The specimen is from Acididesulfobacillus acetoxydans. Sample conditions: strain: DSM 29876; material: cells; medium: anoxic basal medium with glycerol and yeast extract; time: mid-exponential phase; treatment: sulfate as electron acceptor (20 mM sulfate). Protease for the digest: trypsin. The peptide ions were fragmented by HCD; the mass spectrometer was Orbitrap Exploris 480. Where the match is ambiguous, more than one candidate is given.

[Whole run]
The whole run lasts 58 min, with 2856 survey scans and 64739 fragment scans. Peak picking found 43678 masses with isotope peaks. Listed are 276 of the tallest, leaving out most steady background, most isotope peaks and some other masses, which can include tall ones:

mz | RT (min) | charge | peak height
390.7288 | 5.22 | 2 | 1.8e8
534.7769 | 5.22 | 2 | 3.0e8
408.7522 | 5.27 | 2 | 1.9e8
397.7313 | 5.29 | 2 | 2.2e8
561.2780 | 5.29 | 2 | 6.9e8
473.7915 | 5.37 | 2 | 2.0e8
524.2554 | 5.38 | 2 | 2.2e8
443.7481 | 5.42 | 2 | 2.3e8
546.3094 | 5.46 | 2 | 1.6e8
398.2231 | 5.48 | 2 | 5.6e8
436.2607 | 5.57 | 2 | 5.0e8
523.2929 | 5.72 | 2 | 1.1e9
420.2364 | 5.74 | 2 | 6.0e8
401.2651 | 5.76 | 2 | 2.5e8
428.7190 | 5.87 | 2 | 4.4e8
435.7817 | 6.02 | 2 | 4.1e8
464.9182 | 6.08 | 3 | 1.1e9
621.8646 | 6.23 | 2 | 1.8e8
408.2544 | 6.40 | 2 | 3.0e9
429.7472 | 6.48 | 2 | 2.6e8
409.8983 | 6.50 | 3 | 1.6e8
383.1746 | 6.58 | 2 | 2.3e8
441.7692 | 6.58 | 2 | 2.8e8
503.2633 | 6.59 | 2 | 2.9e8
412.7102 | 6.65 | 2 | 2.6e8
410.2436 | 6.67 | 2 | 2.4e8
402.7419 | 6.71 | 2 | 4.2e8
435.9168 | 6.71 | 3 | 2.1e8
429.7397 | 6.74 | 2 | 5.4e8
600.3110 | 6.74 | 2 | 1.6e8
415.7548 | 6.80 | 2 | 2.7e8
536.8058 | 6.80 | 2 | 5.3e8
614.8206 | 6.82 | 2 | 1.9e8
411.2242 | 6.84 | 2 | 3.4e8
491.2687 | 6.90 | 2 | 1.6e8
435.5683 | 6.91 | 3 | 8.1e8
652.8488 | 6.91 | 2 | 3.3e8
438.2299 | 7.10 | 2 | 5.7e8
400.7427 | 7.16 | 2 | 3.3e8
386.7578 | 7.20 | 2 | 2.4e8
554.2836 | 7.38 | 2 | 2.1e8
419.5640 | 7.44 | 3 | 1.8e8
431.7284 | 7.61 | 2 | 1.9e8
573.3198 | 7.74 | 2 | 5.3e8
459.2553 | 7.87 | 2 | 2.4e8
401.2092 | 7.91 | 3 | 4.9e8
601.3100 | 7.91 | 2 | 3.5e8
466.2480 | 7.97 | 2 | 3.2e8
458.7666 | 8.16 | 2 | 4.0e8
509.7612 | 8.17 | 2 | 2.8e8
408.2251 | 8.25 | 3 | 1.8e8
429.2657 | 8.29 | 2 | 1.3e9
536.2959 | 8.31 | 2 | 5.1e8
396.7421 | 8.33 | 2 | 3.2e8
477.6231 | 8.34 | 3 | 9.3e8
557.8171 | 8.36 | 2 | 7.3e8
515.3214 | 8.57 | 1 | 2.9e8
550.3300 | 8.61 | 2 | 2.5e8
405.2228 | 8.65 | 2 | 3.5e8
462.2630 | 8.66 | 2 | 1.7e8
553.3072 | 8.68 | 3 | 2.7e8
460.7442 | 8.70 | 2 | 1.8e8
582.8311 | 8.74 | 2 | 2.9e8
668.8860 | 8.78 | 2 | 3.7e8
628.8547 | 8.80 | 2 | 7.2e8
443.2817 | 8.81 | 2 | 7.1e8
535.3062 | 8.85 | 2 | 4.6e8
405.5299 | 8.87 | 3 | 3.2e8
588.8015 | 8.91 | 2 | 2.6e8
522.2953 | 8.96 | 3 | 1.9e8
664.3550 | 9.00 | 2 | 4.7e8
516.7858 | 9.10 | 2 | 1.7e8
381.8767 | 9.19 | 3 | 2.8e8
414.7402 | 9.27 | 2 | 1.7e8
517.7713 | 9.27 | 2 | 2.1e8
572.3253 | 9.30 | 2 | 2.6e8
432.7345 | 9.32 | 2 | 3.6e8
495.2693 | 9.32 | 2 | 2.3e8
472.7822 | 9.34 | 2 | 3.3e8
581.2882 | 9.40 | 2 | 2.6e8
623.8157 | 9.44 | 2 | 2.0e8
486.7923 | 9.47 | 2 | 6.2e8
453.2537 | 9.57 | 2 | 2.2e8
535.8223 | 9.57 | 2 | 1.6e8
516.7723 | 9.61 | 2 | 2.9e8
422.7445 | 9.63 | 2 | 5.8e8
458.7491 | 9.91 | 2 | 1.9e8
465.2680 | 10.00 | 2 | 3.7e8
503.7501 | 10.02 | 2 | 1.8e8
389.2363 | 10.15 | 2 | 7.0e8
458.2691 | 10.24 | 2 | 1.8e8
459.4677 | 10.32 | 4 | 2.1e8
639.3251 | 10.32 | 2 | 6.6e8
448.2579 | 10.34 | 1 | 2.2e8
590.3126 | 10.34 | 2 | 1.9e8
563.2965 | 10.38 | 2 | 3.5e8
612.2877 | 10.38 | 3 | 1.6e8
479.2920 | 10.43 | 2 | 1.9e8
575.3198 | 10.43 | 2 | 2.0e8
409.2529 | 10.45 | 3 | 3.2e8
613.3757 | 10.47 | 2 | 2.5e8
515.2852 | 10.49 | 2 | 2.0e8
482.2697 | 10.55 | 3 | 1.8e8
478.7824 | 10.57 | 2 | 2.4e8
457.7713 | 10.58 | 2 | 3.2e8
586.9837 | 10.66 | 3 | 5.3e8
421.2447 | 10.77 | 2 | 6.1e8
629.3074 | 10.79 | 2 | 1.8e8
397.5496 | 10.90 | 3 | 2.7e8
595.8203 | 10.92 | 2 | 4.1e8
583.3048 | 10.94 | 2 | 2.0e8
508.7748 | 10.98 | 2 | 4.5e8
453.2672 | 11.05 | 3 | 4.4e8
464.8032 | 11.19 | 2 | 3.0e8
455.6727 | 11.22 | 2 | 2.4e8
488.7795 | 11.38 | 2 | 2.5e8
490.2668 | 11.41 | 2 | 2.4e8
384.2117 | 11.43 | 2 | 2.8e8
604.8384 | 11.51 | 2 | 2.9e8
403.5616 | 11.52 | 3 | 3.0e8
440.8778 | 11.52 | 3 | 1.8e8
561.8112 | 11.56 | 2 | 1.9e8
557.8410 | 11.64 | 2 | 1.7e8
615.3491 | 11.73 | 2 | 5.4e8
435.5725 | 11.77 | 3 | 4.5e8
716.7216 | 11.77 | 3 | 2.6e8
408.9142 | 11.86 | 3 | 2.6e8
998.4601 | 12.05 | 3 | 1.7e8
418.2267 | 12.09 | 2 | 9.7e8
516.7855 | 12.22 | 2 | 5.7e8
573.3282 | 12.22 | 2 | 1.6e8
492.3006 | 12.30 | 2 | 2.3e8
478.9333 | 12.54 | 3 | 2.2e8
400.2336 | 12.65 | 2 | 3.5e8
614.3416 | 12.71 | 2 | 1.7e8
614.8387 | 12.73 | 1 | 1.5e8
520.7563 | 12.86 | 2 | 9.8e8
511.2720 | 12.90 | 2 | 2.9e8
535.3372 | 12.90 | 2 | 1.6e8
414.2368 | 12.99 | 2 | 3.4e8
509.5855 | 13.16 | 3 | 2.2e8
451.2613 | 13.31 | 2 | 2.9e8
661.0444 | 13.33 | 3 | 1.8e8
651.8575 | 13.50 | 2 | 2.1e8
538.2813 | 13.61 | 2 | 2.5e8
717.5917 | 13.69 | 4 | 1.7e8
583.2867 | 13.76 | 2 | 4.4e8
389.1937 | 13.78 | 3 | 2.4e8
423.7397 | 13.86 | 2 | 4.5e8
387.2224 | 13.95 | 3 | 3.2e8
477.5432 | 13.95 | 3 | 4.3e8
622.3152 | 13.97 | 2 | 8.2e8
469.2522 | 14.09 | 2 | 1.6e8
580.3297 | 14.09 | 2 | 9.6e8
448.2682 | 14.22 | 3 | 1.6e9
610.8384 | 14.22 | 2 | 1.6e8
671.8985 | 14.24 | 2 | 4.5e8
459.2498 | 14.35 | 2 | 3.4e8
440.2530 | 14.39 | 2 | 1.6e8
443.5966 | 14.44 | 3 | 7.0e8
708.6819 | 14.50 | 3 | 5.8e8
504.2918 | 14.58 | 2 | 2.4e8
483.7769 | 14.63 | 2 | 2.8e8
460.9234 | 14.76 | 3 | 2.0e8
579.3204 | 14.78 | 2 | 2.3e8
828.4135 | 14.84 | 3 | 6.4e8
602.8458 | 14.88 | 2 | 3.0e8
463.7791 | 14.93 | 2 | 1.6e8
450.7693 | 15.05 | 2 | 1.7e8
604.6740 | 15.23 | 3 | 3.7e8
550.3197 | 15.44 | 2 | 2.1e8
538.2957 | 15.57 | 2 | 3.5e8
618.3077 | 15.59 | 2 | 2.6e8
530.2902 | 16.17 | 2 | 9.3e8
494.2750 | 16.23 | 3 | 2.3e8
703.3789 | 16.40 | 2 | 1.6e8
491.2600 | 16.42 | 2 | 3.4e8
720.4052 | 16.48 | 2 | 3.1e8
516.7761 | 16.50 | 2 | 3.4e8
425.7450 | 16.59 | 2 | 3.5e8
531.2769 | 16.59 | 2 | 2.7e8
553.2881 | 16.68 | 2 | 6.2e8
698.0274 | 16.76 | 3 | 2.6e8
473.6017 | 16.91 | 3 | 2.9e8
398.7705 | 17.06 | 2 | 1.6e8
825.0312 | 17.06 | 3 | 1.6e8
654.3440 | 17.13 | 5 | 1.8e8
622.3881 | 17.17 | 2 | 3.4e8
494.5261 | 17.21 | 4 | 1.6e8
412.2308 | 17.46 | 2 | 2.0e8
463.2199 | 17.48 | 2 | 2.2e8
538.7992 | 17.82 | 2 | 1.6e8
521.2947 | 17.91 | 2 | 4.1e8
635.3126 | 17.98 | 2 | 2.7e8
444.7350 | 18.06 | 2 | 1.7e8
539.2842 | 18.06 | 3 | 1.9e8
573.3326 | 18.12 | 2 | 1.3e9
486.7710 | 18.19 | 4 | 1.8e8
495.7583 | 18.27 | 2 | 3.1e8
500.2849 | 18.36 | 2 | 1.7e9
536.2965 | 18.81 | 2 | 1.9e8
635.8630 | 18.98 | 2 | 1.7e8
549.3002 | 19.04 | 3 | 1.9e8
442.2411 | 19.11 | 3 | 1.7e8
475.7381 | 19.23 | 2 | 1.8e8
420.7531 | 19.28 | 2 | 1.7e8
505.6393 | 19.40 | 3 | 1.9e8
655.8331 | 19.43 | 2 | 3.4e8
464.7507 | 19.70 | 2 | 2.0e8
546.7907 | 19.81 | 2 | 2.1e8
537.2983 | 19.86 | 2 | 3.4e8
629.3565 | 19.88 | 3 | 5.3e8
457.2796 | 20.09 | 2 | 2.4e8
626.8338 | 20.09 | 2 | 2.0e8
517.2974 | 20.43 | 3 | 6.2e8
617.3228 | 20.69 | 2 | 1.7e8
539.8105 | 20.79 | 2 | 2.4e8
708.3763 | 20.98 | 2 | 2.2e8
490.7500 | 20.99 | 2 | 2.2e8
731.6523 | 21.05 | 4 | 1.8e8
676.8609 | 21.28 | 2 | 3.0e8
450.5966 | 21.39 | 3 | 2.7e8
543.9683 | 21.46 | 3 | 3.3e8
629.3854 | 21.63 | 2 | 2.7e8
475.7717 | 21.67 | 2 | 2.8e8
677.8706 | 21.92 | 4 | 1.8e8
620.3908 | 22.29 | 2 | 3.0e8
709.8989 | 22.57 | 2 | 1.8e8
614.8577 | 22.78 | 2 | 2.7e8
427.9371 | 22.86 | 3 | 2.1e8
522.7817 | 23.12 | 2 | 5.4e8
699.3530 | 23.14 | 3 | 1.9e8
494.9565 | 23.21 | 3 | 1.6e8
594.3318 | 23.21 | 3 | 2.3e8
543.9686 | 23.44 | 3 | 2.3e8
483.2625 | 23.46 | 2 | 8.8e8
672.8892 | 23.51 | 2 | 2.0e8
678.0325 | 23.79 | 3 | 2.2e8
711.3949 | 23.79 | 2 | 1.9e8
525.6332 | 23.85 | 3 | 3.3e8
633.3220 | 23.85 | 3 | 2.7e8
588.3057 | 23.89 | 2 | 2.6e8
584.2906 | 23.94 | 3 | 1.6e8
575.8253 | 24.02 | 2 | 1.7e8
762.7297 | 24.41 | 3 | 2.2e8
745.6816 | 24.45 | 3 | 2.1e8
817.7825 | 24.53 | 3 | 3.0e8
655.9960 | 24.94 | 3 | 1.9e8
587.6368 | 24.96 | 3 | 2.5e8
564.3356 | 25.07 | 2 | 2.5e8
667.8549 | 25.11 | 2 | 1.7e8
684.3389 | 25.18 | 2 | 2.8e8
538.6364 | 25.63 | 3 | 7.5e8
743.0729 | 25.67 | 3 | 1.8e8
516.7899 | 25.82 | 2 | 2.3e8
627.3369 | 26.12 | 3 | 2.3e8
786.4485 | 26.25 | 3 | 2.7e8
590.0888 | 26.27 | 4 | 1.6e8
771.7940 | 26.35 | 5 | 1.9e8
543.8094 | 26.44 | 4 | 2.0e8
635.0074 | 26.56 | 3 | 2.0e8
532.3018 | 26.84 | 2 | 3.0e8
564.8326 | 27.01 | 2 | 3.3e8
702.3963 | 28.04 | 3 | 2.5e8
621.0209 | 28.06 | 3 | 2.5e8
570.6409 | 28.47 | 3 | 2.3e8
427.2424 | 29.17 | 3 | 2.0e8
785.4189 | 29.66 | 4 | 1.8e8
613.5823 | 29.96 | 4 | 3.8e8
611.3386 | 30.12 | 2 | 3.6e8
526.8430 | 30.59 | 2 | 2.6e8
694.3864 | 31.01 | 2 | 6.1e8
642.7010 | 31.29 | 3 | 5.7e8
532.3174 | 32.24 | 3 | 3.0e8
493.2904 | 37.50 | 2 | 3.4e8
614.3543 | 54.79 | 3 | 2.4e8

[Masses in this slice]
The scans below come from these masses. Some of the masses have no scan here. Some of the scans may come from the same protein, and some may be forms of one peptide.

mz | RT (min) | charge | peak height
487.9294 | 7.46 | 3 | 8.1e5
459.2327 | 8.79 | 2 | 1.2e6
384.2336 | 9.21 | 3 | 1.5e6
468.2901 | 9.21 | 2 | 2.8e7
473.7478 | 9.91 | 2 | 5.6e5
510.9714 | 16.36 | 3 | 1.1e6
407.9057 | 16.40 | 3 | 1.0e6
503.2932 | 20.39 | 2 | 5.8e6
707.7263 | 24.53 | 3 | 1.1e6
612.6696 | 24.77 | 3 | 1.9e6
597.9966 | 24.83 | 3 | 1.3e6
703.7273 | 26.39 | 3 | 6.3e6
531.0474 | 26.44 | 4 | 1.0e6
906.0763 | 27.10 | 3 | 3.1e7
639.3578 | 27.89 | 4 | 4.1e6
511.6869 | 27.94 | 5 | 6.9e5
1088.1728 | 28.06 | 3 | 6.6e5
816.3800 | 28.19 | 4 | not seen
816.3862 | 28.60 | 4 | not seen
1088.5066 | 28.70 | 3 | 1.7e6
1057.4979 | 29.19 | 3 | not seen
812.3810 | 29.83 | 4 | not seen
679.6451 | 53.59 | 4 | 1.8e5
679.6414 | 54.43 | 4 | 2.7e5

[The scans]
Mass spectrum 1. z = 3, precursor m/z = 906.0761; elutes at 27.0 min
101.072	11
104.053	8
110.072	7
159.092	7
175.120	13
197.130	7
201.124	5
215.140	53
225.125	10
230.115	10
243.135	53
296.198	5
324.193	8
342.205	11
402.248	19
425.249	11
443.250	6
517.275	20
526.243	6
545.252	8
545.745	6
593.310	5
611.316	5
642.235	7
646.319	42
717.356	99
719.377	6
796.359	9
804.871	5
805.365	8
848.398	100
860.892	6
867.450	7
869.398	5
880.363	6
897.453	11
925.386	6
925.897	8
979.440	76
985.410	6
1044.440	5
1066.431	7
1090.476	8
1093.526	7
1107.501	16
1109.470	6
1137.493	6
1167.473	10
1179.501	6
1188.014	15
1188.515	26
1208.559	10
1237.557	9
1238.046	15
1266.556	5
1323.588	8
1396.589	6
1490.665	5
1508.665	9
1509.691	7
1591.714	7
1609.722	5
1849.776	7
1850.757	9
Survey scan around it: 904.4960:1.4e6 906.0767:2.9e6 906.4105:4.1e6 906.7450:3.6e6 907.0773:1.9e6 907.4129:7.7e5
Labelled peaks: 101.072 (Q immonium), 104.053 (M immonium), 110.072 (H immonium), 159.092 (W immonium), 175.120 (y1), 201.124 (internal VT), 215.140 (a2), 225.125 (b2-18), 230.115 (internal TQ), 243.135 (b2), 324.193 (b3-18), 342.205 (b3), 402.248 (y3), 425.249 (b4-18), 443.250 (b4), 517.275 (y4), 526.243 (internal TWTH), 545.252 (y9-18^2+), 545.745 (y9-17^2+), 611.316 (b5-18), 646.319 (y5), 717.356 (y6), 796.359 (b14-18^2+), 805.365 (b14^2+), 848.398 (y7), 860.892 (b15-17^2+), 867.450 (b7), 869.398 (b15^2+), 925.386 (y16^2+), 925.897 (b16-18^2+), 979.440 (y8), 985.410 (y17-17^2+), 1044.440 (y18^2+), 1090.476 (y9-17), 1107.501 (y9), 1137.493 (y19^2+), 1179.501 (y20-17^2+), 1188.014 (y20^2+), 1188.515 (y20^2+ M+1), 1208.559 (y10), 1237.557 (y21^2+), 1323.588 (y11), 1490.665 (b13-18), 1508.665 (b13), 1591.714 (b14-18), 1609.722 (b14), 1849.776 (y16)
Assignment: ELVTWTHPANDEDTQMMAEDNLR
Reliability: secure, 99%

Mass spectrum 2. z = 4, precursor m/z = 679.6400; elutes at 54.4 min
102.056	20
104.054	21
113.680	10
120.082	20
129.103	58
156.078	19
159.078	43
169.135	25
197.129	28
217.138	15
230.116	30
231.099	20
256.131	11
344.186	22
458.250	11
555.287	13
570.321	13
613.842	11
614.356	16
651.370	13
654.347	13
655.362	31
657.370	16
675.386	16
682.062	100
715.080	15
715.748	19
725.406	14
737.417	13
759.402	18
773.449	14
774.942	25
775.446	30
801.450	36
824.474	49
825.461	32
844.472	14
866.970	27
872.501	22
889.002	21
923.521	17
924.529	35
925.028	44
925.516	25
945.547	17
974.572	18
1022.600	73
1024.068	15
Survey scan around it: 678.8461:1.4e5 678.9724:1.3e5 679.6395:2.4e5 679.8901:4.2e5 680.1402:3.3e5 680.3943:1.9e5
Labelled peaks: 102.056 (E immonium), 156.078 (y1), 159.078 (b2), 169.135 (internal VP-28), 197.129 (internal VP), 230.116 (b3), 231.099 (internal TE), 344.186 (internal TEL), 555.287 (b6-18), 654.347 (b7-18), 675.386 (y12^2+), 682.062 (y19^3+), 715.080 (y20^3+), 725.406 (y6), 773.449 (b23^3+), 774.942 (y14^2+), 775.446 (y14^2+ M+1), 824.474 (y7), 889.002 (y16^2+), 924.529 (y17^2+), 925.028 (y17^2+ M+1), 1022.600 (y19^2+)
Assignment: TGATELVPVAEVAQKVQGIVQKALEH
Reliability: probable, 90%

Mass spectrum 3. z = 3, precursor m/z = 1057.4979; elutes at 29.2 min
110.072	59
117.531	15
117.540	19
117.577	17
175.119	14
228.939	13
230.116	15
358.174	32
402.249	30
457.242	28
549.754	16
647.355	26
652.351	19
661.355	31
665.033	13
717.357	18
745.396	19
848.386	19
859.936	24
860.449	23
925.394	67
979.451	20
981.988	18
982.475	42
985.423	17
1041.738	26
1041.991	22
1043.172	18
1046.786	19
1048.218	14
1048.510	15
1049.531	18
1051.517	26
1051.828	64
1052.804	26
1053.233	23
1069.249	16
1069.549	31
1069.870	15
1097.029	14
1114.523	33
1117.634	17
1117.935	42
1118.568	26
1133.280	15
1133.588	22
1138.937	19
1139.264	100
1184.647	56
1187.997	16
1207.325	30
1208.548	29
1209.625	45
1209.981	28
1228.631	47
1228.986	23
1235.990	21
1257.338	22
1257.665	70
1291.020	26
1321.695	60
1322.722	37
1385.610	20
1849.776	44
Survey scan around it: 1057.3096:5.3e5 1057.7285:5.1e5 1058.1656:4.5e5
Compared with scan 1, this peptide measures about 454.27 Da heavier. Shared peaks include scan 1's y3, y6, y7, y8, y10, y16, y16^2+ and y20^2+. Shifted by that mass: that scan's b7 to 1321.695 (b11 here).
Labelled peaks: 110.072 (H immonium), 175.119 (y1), 402.249 (y3), 652.351 (b11-18^2+), 661.355 (b11^2+), 717.357 (y6), 745.396 (b13^2+), 848.386 (y7), 859.936 (b15^2+), 925.394 (y16^2+), 979.451 (y8), 981.988 (b17^2+), 985.423 (y17-17^2+), 1051.828 (p-17^3+), 1184.647 (b10), 1187.997 (y20^2+), 1208.548 (y10), 1321.695 (b11), 1849.776 (y16)
Assignment: ANIRELVTWTHPANDEDTQMMAEDNLR
Reliability: probable, 90%

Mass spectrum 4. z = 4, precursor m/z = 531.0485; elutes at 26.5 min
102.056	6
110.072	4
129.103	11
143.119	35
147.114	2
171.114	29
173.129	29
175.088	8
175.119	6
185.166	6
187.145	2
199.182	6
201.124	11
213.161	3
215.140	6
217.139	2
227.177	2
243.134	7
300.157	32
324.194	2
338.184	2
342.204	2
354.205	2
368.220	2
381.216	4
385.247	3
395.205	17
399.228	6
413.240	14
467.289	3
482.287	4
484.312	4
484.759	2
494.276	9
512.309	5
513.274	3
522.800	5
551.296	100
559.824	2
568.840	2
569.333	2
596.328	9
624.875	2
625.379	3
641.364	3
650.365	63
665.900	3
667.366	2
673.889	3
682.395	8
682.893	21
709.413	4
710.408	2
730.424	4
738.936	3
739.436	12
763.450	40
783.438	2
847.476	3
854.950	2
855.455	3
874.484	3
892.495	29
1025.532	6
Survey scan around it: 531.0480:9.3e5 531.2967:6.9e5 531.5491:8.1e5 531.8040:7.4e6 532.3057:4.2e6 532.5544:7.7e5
Labelled peaks: 102.056 (E immonium), 110.072 (H immonium), 173.129 (a2), 175.119 (y1), 201.124 (b2), 482.287 (y4), 484.759 (y8^2+), 513.274 (y9^2+), 596.328 (y5), 709.413 (y6), 854.950 (y15^2+), 855.455 (y15^2+ M+1), 1025.532 (y9)
Assignment: TVLVEKNQALGGW(+15.99)LNGLHR
Reliability: uncertain, 40%

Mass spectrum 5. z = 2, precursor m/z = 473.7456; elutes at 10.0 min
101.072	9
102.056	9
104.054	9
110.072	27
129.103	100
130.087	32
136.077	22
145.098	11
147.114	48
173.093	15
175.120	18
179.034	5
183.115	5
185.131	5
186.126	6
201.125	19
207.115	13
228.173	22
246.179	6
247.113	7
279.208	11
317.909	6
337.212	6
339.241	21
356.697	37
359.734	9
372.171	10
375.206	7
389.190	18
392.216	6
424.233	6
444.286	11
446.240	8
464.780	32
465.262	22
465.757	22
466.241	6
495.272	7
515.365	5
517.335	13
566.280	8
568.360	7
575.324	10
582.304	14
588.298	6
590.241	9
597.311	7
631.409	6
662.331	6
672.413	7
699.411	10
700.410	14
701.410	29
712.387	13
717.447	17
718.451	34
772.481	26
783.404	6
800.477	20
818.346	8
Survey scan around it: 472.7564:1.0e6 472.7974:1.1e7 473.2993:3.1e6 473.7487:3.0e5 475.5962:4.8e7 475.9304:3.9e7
Labelled peaks: 104.054 (M immonium), 110.072 (H immonium), 129.103 (y1-18), 130.087 (y1-17), 136.077 (Y immonium), 147.114 (y1), 207.115 (a2), 339.241 (y3-18), 356.697 (y6^2+), 372.171 (b3), 392.216 (y7^2+), 444.286 (y4), 575.324 (y5), 590.241 (b5), 712.387 (y6)
Assignment: YAHMSPLK
Reliability: secure, 99%

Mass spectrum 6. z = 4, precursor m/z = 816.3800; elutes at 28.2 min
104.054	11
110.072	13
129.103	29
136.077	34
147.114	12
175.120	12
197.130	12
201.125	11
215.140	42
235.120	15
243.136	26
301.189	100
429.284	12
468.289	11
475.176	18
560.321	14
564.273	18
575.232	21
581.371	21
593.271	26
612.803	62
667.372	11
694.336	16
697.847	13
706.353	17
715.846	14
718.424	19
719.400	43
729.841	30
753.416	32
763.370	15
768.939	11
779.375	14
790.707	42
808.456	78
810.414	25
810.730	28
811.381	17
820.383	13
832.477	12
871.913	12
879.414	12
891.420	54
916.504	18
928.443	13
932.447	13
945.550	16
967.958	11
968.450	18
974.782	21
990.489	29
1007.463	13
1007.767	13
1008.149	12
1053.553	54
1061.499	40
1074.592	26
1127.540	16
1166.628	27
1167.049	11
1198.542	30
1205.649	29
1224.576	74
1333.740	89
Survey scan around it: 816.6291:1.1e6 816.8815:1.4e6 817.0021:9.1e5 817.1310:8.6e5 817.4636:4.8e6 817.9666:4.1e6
Labelled peaks: 104.054 (M immonium), 110.072 (H immonium), 129.103 (y1-18), 147.114 (y1), 201.125 (y2-17), 215.140 (a2), 243.136 (b2), 697.847 (y12^2+), 763.370 (y13^2+), 1007.463 (y26^3+), 1198.542 (y21^2+)
Assignment: ELVTWTHPANDEDTQMM(+15.99)AEDNLRMSLAK
Reliability: outside chance, 35%
Also possible: ELVTWTHPANDEDTQMMAEDNLRM(+15.99)SLAK, outside chance, 20%
The fragments leave the site open.

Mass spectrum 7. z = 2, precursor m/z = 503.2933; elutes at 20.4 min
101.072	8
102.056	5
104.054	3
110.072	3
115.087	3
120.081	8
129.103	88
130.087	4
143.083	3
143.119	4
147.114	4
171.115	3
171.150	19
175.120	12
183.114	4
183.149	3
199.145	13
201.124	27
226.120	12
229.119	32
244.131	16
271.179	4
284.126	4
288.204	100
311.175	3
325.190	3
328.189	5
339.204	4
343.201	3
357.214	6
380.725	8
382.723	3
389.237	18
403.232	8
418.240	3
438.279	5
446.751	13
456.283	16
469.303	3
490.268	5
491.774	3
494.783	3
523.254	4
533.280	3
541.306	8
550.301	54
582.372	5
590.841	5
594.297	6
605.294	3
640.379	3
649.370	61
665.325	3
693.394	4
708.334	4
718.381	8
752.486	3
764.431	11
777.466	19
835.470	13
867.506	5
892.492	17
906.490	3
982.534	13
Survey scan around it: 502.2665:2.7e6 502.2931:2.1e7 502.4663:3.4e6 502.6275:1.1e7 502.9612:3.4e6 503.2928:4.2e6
Labelled peaks: 120.081 (F immonium), 175.120 (y1), 201.124 (a2), 229.119 (b2), 244.131 (internal DK), 271.179 (y2-17), 288.204 (y2), 325.190 (y5^2+), 339.204 (b3-18), 343.201 (internal DKV), 357.214 (b3), 380.725 (y6-17^2+), 389.237 (y6^2+), 403.232 (y3), 446.751 (y7^2+), 456.283 (b4), 490.268 (internal DKVF), 494.783 (p-17^2+), 533.280 (y4-17), 550.301 (y4), 649.370 (y5), 718.381 (b6), 777.466 (y6), 892.492 (y7)
Assignment: LDKVFDLR
Reliability: secure, 99%

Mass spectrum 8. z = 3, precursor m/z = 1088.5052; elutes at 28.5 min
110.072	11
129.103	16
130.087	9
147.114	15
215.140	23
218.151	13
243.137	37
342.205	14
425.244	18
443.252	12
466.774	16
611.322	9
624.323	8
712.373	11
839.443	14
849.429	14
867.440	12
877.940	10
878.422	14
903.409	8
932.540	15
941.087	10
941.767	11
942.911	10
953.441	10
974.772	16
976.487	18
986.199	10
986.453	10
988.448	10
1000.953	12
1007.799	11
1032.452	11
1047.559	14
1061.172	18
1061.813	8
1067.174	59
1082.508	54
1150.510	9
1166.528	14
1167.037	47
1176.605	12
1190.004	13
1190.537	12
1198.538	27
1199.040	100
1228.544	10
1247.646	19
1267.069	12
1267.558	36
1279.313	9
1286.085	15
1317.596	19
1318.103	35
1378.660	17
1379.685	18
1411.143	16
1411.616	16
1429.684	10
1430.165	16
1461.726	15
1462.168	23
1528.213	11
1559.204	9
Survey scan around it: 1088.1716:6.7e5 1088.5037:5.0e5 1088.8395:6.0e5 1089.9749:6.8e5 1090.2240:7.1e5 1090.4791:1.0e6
Labelled peaks: 110.072 (H immonium), 129.103 (y1-18), 130.087 (y1-17), 147.114 (y1), 215.140 (a2), 218.151 (y2), 243.137 (b2), 342.205 (b3), 425.244 (b4-18), 443.252 (b4), 466.774 (y8^2+), 611.322 (b5-18), 624.323 (y11^2+), 712.373 (b6-18), 839.443 (a7), 849.429 (b7-18), 867.440 (b7), 932.540 (y8), 942.911 (b16^2+), 1047.559 (y9), 1082.508 (p-17^3+), 1176.605 (y10), 1198.538 (y21^2+), 1199.040 (y21^2+ M+1), 1247.646 (y11), 1267.069 (y22^2+), 1317.596 (y23^2+), 1318.103 (y23^2+ M+1), 1461.726 (y13-64)
Assignment: ELVTWTHPANDEDTQM(+15.99)MAEDNLRMSLAK with an M+1 precursor
Reliability: uncertain, 55%
Also possible: ELVTWTHPANDEDTQ(+0.98)M(+15.99)MAEDNLRMSLAK, outside chance, 15%; ELVTWTHPANDEDTQ(+0.98)MM(+15.99)AEDNLRMSLAK, outside chance, 10%

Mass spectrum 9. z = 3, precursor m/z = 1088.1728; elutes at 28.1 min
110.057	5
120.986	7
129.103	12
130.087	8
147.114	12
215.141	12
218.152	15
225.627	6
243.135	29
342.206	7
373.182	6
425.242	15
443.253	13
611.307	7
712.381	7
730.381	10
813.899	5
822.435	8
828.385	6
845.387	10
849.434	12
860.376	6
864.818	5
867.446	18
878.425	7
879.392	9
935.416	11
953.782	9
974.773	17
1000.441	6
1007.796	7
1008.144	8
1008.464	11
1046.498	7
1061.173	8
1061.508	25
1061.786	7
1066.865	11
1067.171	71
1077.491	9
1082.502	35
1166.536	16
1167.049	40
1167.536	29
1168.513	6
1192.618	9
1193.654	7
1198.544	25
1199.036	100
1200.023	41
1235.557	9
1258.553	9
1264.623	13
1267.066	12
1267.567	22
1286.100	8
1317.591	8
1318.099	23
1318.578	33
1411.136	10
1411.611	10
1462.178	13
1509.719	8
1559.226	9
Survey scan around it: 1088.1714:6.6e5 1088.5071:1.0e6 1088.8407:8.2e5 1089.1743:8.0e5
Relative to scan 1, this peptide measures about 546.29 Da heavier. The peaks in common include scan 1's b2, b3, b4 and b7. Shifted by that mass, divided by the ion's charge: scan 1's y5 to 1192.618 (y10 here), y16^2+ to 1198.544 (y21^2+ here), y18^2+ to 1317.591 (y23^2+ here).
Labelled peaks: 129.103 (y1-18), 130.087 (y1-17), 147.114 (y1), 215.141 (a2), 218.152 (y2), 243.135 (b2), 342.206 (b3), 425.242 (b4-18), 443.253 (b4), 611.307 (b5-18), 712.381 (b6-18), 730.381 (b6), 849.434 (b7-18), 860.376 (b15-18^2+), 867.446 (b7), 935.416 (y16^2+), 1000.441 (b17^2+), 1082.502 (p-17^3+), 1166.536 (y21-64^2+), 1192.618 (y10), 1198.544 (y21^2+), 1258.553 (y22-17^2+), 1264.623 (b11), 1267.066 (y22^2+), 1267.567 (y22^2+ M+1), 1317.591 (y23^2+), 1318.099 (y23^2+ M+1)
Assignment: ELVTWTHPANDEDTQMMAEDNLRM(+15.99)SLAK
Reliability: favoured, 70%
Also possible: ELVTWTHPANDEDTQMM(+15.99)AEDNLRMSLAK, outside chance, 10%; ELVTWTHPANDEDTQM(+15.99)MAEDNLRMSLAK, outside chance, 10%
The fragments leave the site open.

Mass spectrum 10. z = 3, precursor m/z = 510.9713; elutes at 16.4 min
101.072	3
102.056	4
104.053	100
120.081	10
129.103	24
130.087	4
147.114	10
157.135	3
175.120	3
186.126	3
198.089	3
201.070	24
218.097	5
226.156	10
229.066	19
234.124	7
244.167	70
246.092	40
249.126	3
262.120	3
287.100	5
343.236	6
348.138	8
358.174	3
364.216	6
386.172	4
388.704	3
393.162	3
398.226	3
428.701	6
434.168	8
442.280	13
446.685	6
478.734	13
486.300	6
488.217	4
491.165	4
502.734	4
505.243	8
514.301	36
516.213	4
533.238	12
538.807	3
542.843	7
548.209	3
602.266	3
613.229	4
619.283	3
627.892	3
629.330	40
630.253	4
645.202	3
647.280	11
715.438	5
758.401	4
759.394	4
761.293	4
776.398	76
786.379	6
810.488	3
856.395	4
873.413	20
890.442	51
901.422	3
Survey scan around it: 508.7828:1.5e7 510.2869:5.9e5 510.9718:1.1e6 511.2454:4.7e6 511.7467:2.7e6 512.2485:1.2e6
Labelled peaks: 102.056 (a1), 120.081 (F immonium), 129.103 (y1-18), 130.087 (y1-17), 147.114 (y1), 249.126 (a2), 486.300 (y9^2+), 542.843 (y10^2+), 627.892 (y12^2+), 715.438 (y6)
Assignment: EFGLIAGKPETIKK
Reliability: probable, 90%
Apparently also in the isolation window: MNFDGNVPK [z=2] - 244.167 (y2), 246.092 (b2), 343.236 (y3), 393.162 (b3), 514.301 (y5), 629.330 (y6), 776.398 (y7), 890.442 (y8)

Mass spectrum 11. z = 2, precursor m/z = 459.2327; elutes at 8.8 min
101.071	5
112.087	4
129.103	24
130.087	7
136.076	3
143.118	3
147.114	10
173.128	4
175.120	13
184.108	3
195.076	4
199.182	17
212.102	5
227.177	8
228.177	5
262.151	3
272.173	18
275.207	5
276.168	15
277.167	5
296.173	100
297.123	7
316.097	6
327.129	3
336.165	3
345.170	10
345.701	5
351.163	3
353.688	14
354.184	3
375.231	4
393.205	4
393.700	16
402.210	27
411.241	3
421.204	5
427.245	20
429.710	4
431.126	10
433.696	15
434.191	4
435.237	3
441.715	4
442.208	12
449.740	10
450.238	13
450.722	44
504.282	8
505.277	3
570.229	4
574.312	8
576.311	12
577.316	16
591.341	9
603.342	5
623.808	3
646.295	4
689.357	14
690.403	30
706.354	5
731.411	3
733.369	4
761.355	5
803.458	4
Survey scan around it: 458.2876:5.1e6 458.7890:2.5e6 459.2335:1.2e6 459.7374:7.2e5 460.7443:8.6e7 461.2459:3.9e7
Labelled peaks: 112.087 (R-17 immonium), 175.120 (y1), 184.108 (a3), 212.102 (b3), 276.168 (y2), 345.170 (y6-17^2+), 353.688 (y6^2+), 450.722 (p-17^2+), 577.316 (y5), 706.354 (y6)
Assignment: GPGELMGTR
Reliability: outside chance, 25%

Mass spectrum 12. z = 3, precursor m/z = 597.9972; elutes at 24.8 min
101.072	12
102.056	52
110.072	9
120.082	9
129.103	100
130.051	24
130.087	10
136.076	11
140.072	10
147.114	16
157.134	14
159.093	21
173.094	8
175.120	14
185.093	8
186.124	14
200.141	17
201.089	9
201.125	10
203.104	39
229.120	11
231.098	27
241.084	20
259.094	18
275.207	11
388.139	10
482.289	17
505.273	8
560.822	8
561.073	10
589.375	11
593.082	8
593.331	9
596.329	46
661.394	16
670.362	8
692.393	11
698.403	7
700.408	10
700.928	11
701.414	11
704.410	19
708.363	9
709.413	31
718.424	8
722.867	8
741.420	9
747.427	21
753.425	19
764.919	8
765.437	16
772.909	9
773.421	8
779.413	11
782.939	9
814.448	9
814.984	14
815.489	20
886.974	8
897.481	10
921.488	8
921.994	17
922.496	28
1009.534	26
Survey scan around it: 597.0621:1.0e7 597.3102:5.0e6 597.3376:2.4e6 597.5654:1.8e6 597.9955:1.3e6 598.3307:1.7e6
Labelled peaks: 101.072 (Q immonium), 102.056 (E immonium), 110.072 (H immonium), 159.093 (W immonium), 175.120 (y1), 201.125 (a2), 229.120 (b2), 482.289 (y4), 505.273 (y9^2+), 596.329 (y5), 670.362 (b6), 692.393 (y6-17), 709.413 (y6), 765.437 (b7-18), 897.481 (b9), 1009.534 (y9)
Assignment: VEKNQALGGWLNGLHR
Reliability: secure, 99%

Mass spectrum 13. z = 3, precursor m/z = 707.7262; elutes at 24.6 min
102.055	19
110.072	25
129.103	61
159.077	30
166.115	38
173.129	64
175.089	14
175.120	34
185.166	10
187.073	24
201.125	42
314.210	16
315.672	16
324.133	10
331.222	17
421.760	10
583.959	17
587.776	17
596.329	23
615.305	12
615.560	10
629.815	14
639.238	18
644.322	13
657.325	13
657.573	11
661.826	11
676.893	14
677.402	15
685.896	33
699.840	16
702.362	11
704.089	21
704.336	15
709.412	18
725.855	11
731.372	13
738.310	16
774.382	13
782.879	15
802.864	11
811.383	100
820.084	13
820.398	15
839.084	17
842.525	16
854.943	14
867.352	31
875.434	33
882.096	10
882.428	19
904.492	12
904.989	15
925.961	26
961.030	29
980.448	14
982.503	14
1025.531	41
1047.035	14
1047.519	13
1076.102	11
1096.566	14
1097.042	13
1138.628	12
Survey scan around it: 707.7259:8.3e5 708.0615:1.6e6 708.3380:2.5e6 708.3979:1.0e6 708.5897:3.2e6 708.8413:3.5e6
Labelled peaks: 102.055 (E immonium), 110.072 (H immonium), 173.129 (a2), 175.120 (y1), 201.125 (b2), 314.210 (b3), 596.329 (y5), 709.412 (y6), 854.943 (y15^2+), 904.492 (y16^2+), 904.989 (y16^2+ M+1), 961.030 (y17^2+), 1025.531 (y9), 1138.628 (y10)
Assignment: TVLVEKNQALGGW(+15.99)LNGLHR
Reliability: uncertain, 40%

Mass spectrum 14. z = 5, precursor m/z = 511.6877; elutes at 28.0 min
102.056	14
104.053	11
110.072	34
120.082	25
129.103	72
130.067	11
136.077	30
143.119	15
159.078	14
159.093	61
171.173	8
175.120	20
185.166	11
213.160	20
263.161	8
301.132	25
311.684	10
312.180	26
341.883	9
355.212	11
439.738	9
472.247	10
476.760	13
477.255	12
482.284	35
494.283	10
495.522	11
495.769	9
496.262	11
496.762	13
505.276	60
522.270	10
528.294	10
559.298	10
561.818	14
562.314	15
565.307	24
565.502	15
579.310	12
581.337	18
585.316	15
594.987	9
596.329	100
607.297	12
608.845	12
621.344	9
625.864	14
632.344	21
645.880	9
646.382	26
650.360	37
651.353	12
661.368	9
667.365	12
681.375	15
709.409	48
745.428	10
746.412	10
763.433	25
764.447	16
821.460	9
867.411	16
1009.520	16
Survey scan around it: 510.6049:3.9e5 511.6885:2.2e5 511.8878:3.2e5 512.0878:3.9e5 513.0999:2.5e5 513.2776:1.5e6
Relative to scan 12, this peptide measures about 762.43 Da heavier. Shared peaks include that scan's y1, y4, y5, y6, y9 and y9^2+.
Labelled peaks: 102.056 (E immonium), 110.072 (H immonium), 136.077 (Y immonium), 159.078 (b2), 159.093 (W immonium), 175.120 (y1), 185.166 (internal VL-28), 213.160 (internal VL), 301.132 (internal GGW), 312.180 (y2), 355.212 (y6^2+), 439.738 (y7-17^2+), 476.760 (y8^2+), 482.284 (y4), 496.762 (y9-17^2+), 505.276 (y9^2+), 561.818 (y10^2+), 562.314 (y10^2+ M+1), 579.310 (y5-17), 596.329 (y5), 608.845 (b11-17^2+), 632.344 (b6-18), 650.360 (b6), 661.368 (y12^2+), 681.375 (b12^2+), 709.409 (y6), 745.428 (b7-18), 746.412 (b7-17), 763.433 (b7), 764.447 (b14-18^2+), 821.460 (b16-18^2+), 1009.520 (y9)
Assignment: TGYKTVLVEKNQALGGWLNGLHR
Reliability: secure, 99%

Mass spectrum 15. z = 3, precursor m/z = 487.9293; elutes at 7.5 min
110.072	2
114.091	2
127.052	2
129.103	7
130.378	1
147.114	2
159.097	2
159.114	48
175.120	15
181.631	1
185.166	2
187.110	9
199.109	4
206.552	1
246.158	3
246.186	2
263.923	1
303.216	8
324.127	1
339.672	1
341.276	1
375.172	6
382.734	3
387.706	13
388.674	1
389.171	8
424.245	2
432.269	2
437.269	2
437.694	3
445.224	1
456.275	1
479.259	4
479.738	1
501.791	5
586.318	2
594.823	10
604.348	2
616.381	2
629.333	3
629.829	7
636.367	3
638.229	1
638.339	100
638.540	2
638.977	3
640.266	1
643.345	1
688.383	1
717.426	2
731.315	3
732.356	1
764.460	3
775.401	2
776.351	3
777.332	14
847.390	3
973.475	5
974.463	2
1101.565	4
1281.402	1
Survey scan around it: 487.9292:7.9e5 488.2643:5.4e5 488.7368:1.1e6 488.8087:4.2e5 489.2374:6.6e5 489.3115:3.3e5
Labelled peaks: 159.114 (a2), 175.120 (y1), 187.110 (b2), 303.216 (y2), 437.269 (y7^2+), 501.791 (y8^2+), 594.823 (y10^2+), 604.348 (y5), 629.333 (y11-18^2+), 629.829 (y11-17^2+), 638.339 (y11^2+), 717.426 (y6)
Assignment: SVSGEERLTAEKR
Reliability: secure, 99%

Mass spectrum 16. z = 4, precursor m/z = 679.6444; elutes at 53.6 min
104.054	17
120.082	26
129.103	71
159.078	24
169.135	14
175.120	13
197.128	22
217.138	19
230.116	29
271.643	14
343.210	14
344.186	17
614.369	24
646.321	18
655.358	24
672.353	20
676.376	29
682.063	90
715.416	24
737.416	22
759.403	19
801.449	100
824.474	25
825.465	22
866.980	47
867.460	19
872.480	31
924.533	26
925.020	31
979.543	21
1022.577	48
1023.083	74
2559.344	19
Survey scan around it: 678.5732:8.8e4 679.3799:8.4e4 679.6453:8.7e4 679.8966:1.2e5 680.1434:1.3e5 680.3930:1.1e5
Same precursor as scan 2. Shared peaks include that scan's b2, b3, y7, y17^2+, y19^2+ and y19^3+.
Labelled peaks: 159.078 (b2), 230.116 (b3), 344.186 (internal TEL), 672.353 (b7), 682.063 (y19^3+), 824.474 (y7), 924.533 (y17^2+), 1022.577 (y19^2+), 1023.083 (y19^2+ M+1)
Assignment: TGATELVPVAEVAQKVQGIVQKALEH
Reliability: uncertain, 60%

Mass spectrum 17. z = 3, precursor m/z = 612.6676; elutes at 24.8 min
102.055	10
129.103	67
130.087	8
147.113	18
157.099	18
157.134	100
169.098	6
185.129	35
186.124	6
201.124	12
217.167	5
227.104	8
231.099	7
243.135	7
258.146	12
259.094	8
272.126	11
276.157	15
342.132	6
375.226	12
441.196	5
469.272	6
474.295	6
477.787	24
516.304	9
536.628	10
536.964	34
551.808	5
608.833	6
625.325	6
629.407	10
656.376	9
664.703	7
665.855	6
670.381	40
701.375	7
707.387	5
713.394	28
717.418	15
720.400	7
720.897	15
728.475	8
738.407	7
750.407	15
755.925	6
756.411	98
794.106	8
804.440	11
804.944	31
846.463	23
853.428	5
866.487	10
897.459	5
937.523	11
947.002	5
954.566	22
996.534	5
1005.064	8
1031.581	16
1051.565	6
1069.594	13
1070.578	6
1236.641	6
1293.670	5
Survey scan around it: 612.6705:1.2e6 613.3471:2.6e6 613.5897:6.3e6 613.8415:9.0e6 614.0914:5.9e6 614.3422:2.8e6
Labelled peaks: 102.055 (a1), 201.124 (a2), 536.628 (y14^3+), 720.400 (y12^2+), 755.925 (y13^2+), 804.440 (y14^2+)
Assignment: EVPAEAEVVSHRLMLR
Reliability: uncertain, 60%
Apparently also in the isolation window: ALEEPLRQIANNAGKEGSVVVEK [z=4] - 147.113 (y1), 185.129 (b2), 276.157 (y2), 375.226 (y3), 474.295 (y4), 717.418 (y7), 846.463 (y8)

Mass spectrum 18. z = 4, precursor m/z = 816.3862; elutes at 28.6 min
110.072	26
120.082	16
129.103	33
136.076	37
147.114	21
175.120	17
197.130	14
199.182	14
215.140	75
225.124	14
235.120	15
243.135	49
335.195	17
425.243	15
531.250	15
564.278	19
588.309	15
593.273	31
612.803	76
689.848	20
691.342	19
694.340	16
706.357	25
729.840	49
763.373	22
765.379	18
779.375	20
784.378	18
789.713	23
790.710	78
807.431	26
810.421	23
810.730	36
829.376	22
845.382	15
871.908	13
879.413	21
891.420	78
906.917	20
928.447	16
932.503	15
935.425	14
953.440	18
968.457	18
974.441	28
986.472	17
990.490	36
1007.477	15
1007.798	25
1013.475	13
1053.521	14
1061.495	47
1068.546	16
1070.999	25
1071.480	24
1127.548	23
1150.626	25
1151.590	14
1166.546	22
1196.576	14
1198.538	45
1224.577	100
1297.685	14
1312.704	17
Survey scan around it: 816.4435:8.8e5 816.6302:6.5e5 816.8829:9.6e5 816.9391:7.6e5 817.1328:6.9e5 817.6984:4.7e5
Labelled peaks: 110.072 (H immonium), 129.103 (y1-18), 147.114 (y1), 215.140 (a2), 225.124 (b2-18), 243.135 (b2), 425.243 (b4-18), 689.848 (y12^2+), 763.373 (y13^2+), 974.441 (y25^3+), 1166.546 (y21-64^2+), 1198.538 (y21^2+)
Assignment: ELVTWTHPANDEDTQM(+15.99)MAEDNLRMSLAK
Reliability: favoured, 70%
Also possible: ELVTWTHPANDEDTQMM(+15.99)AEDNLRMSLAK, outside chance, 10%; ELVTWTHPANDEDTQMMAEDNLRM(+15.99)SLAK, outside chance, 5%
The fragments leave the site open.
Apparently also in the isolation window: YRPFGYPVVAFTSK [z=2] - 335.195 (y3), 784.378 (b6), 1297.685 (b11), 1312.704 (y12)

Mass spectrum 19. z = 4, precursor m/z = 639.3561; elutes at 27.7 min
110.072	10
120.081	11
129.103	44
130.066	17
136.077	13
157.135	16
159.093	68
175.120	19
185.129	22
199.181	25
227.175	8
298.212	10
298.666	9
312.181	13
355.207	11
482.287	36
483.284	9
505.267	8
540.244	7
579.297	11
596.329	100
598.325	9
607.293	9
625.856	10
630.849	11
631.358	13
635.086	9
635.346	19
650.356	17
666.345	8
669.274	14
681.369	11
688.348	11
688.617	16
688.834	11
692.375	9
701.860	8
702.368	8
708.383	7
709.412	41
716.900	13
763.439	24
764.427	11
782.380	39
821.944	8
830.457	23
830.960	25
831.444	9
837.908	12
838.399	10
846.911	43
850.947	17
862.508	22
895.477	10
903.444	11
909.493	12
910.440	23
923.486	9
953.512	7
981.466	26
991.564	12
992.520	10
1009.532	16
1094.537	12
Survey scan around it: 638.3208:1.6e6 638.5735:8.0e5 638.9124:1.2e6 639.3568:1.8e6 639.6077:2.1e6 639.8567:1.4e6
The same neutral mass as scan 14, at another charge and at about the same time. The peaks in common include that scan's y1, y2, y4, y5, y6, y6^2+, y9 and y9^2+.
Labelled peaks: 110.072 (H immonium), 136.077 (Y immonium), 157.135 (internal AL-28), 159.093 (W immonium), 175.120 (y1), 185.129 (internal AL), 298.666 (y5^2+), 312.181 (y2), 355.207 (y6^2+), 482.287 (y4), 505.267 (y9^2+), 579.297 (y5-17), 596.329 (y5), 635.086 (p-17^4+), 650.356 (b6), 681.369 (b12^2+), 692.375 (y6-17), 708.383 (b13-17^2+), 709.412 (y6), 716.900 (b13^2+), 763.439 (b7), 764.427 (b14-18^2+), 821.944 (b16-17^2+), 830.457 (b16^2+), 830.960 (b16^2+ M+1), 862.508 (b8), 895.477 (y7), 923.486 (b17^2+), 991.564 (b9), 992.520 (y9-17), 1009.532 (y9)
Assignment: TGYKTVLVEKNQALGGWLNGLHR
Reliability: secure, 99%

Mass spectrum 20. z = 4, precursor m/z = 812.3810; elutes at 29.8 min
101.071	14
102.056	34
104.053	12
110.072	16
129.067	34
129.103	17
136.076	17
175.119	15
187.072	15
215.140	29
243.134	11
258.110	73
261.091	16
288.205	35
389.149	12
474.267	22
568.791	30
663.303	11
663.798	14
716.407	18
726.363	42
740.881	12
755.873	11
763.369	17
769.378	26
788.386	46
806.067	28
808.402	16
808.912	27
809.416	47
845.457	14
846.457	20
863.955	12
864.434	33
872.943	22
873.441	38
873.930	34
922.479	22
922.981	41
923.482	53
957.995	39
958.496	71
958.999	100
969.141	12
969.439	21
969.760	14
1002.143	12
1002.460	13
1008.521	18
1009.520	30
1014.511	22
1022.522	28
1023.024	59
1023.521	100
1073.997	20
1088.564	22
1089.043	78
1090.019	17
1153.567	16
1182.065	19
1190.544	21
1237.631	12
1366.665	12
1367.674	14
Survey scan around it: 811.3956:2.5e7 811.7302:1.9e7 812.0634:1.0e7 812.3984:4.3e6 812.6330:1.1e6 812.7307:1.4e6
Labelled peaks: 101.071 (Q immonium), 102.056 (a1), 104.053 (M immonium), 110.072 (H immonium), 129.103 (y1-18), 215.140 (a2), 243.134 (b2), 1002.143 (y26^3+), 1190.544 (y21^2+)
Assignment: ELVTWTHPANDEDTQMMAEDNLRMSLAK
Reliability: uncertain, 60%
Apparently also in the isolation window: AGEMEAVQHLEEVYENKGEIR [z=3] - 129.067 (b2), 175.119 (y1), 258.110 (b3), 288.205 (y2), 389.149 (b4), 474.267 (y4), 716.407 (y6)

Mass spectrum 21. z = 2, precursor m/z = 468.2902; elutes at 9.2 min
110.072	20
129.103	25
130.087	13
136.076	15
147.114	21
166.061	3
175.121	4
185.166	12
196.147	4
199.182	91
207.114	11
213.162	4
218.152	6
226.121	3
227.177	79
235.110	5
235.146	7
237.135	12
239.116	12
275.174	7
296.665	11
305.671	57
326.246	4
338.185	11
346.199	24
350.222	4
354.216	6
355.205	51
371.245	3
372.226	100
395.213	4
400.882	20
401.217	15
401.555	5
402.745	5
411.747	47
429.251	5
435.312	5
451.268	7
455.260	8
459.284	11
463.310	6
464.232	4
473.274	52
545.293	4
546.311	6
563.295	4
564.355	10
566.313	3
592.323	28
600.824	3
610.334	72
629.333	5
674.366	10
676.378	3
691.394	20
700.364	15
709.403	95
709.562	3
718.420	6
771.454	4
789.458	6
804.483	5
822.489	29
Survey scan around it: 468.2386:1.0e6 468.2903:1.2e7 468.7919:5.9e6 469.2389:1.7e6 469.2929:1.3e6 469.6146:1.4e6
Labelled peaks: 110.072 (H immonium), 129.103 (y1-18), 130.087 (y1-17), 147.114 (y1), 185.166 (internal LV-28), 199.182 (a2), 213.162 (internal LV), 218.152 (y2), 226.121 (internal PGA), 227.177 (b2), 237.135 (internal VH), 239.116 (internal HT), 275.174 (y3), 296.665 (y6-18^2+), 305.671 (y6^2+), 326.246 (b3), 338.185 (internal VHT), 346.199 (y7-18^2+), 350.222 (internal LVH), 354.216 (y4-18), 355.205 (y7^2+), 372.226 (y4), 402.745 (y8-18^2+), 411.747 (y8^2+), 435.312 (a4), 451.268 (internal LVHT), 455.260 (y5-18), 459.284 (p-18^2+), 463.310 (b4), 473.274 (y5), 564.355 (b5), 592.323 (y6-18), 610.334 (y6), 691.394 (y7-18), 709.403 (y7), 771.454 (b8-18), 804.483 (y8-18), 822.489 (y8)
Assignment: ILVHTPGAK
Reliability: secure, 99%

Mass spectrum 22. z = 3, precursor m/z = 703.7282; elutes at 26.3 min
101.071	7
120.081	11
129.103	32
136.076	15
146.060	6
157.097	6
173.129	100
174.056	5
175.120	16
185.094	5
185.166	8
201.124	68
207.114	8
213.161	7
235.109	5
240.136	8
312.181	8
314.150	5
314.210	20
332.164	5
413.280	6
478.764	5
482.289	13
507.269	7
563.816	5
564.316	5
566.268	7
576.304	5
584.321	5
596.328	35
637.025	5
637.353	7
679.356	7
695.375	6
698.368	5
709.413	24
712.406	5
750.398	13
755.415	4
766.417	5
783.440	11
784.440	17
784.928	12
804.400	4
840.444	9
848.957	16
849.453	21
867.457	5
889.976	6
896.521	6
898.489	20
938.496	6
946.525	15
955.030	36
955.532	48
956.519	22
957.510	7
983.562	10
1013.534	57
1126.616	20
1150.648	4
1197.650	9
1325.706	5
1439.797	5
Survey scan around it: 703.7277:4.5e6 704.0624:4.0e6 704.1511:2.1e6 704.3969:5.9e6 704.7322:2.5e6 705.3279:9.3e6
Compared with scan 12, this peptide measures about 317.19 Da heavier. The peaks in common include scan 12's y1, y4, y5 and y6.
Labelled peaks: 101.071 (Q immonium), 173.129 (a2), 175.120 (y1), 185.166 (internal VL-28), 201.124 (b2), 213.161 (internal VL), 312.181 (y2), 314.150 (internal NQA), 314.210 (b3), 413.280 (b4), 478.764 (y8^2+), 482.289 (y4), 507.269 (y9^2+), 563.816 (y10^2+), 564.316 (y10^2+ M+1), 596.328 (y5), 637.025 (y17^3+), 709.413 (y6), 784.440 (y14^2+), 840.444 (y15-17^2+), 848.957 (y15^2+), 849.453 (y15^2+ M+1), 889.976 (y16-17^2+), 898.489 (y16^2+), 946.525 (y17-17^2+), 955.030 (y17^2+), 955.532 (y17^2+ M+1), 956.519 (y8), 983.562 (b9), 1013.534 (y9), 1126.616 (y10), 1197.650 (y11), 1325.706 (y12)
Assignment: TVLVEKNQALGGW(+3.99)LNGLHR
Reliability: probable, 90%

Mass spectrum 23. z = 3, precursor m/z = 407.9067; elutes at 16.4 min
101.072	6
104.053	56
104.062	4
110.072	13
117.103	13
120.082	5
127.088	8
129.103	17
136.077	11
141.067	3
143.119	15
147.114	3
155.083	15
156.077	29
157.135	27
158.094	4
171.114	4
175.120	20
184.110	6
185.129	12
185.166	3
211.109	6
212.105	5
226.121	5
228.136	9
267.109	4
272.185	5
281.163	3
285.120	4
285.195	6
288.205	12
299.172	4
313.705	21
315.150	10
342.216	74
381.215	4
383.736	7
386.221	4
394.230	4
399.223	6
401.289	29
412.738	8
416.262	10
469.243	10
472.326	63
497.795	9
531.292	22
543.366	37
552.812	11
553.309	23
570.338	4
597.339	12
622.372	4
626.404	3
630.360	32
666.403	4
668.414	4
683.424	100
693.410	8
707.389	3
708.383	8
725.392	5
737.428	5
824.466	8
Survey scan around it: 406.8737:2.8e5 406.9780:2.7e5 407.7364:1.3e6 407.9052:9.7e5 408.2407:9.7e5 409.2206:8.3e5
Relative to scan 2, the neutral mass is about 1493.83 Da lighter. The peaks in common include scan 2's y1, y6 and y7.
Labelled peaks: 101.072 (Q immonium), 110.072 (H immonium), 156.077 (y1), 211.109 (b2-17), 226.121 (y4-18^2+), 228.136 (b2), 267.109 (y2-18), 285.120 (y2), 299.172 (y5^2+), 381.215 (b4-17), 412.738 (y7^2+), 469.243 (y4), 497.795 (y9^2+), 552.812 (y10-18^2+), 553.309 (y10-17^2+), 597.339 (y5), 707.389 (y6-18), 725.392 (y6), 824.466 (y7)
Assignment: VQGIVQKALEH
Reliability: secure, 99%

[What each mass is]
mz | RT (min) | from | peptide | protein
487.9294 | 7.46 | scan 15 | SVSGEERLTAEKR | ATP-dependent DNA helicase RecG (A0A8S0WHJ0)
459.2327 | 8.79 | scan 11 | GPGELMGTR (only a guess) | ATP-dependent DNA helicase RecG (A0A8S0WHJ0), if the peptide is right
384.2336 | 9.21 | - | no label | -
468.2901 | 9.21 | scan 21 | ILVHTPGAK | proS
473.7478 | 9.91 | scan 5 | YAHMSPLK | ATP-dependent DNA helicase RecG (A0A8S0WHJ0)
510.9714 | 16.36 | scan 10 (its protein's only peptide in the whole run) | EFGLIAGKPETIKK | Uncharacterized protein (A0A8S0W2L9) (rests on one peptide)
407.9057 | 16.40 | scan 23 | VQGIVQKALEH | proS
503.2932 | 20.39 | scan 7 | LDKVFDLR | proS
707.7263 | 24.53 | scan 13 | TVLVEKNQALGGW(+15.99)LNGLHR (only a guess) | CoB--CoM heterodisulfide reductase 1 iron-sulfur subunit A (A0A8S0W1S7), if the peptide is right
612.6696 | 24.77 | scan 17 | EVPAEAEVVSHRLMLR (uncertain) | proS, if the peptide is right
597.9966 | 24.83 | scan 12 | VEKNQALGGWLNGLHR | CoB--CoM heterodisulfide reductase 1 iron-sulfur subunit A (A0A8S0W1S7)
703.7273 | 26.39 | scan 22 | TVLVEKNQALGGW(+3.99)LNGLHR | CoB--CoM heterodisulfide reductase 1 iron-sulfur subunit A (A0A8S0W1S7)
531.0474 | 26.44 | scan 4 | TVLVEKNQALGGW(+15.99)LNGLHR (only a guess) | CoB--CoM heterodisulfide reductase 1 iron-sulfur subunit A (A0A8S0W1S7), if the peptide is right
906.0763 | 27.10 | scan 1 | ELVTWTHPANDEDTQMMAEDNLR | CoB--CoM heterodisulfide reductase 1 iron-sulfur subunit A (A0A8S0W1S7)
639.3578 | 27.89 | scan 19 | TGYKTVLVEKNQALGGWLNGLHR | CoB--CoM heterodisulfide reductase 1 iron-sulfur subunit A (A0A8S0W1S7)
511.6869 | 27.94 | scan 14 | TGYKTVLVEKNQALGGWLNGLHR | CoB--CoM heterodisulfide reductase 1 iron-sulfur subunit A (A0A8S0W1S7)
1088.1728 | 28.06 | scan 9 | ELVTWTHPANDEDTQMMAEDNLRM(+15.99)SLAK (site uncertain) | CoB--CoM heterodisulfide reductase 1 iron-sulfur subunit A (A0A8S0W1S7)
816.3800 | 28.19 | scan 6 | ELVTWTHPANDEDTQMM(+15.99)AEDNLRMSLAK (only a guess) | CoB--CoM heterodisulfide reductase 1 iron-sulfur subunit A (A0A8S0W1S7), if the peptide is right
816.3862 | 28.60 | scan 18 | ELVTWTHPANDEDTQM(+15.99)MAEDNLRMSLAK (site uncertain) | CoB--CoM heterodisulfide reductase 1 iron-sulfur subunit A (A0A8S0W1S7)
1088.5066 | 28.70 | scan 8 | ELVTWTHPANDEDTQM(+15.99)MAEDNLRMSLAK with an M+1 precursor (uncertain) | CoB--CoM heterodisulfide reductase 1 iron-sulfur subunit A (A0A8S0W1S7), if the peptide is right
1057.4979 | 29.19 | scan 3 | ANIRELVTWTHPANDEDTQMMAEDNLR | CoB--CoM heterodisulfide reductase 1 iron-sulfur subunit A (A0A8S0W1S7)
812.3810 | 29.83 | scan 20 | ELVTWTHPANDEDTQMMAEDNLRMSLAK (uncertain) | CoB--CoM heterodisulfide reductase 1 iron-sulfur subunit A (A0A8S0W1S7), if the peptide is right
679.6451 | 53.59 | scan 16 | TGATELVPVAEVAQKVQGIVQKALEH (uncertain) | proS, if the peptide is right
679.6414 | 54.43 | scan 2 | TGATELVPVAEVAQKVQGIVQKALEH | proS

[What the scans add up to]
- Scans 1, 3, 9, 12, 14, 18, 19 and 22: 6 peptides of CoB--CoM heterodisulfide reductase 1 iron-sulfur subunit A (DEACI_0457, A0A8S0W1S7). These scans cover residues 89-120 and 158-180 of its 738 residues. Scans 4, 6, 8, 13 and 20 may belong here too.
- Scans 2, 7, 21 and 23: 4 peptides of Proline--tRNA ligase (proS, A0A8S0WQD2). These scans cover residues 254-262, 380-387 and 549-574 of its 574 residues. Scans 16 and 17 may belong here too.
- Scans 5 and 15: 2 peptides of ATP-dependent DNA helicase RecG (DEACI_0849, A0A8S0WHJ0). These scans cover residues 62-69 and 99-111 of its 819 residues. Scan 11 may belong here too.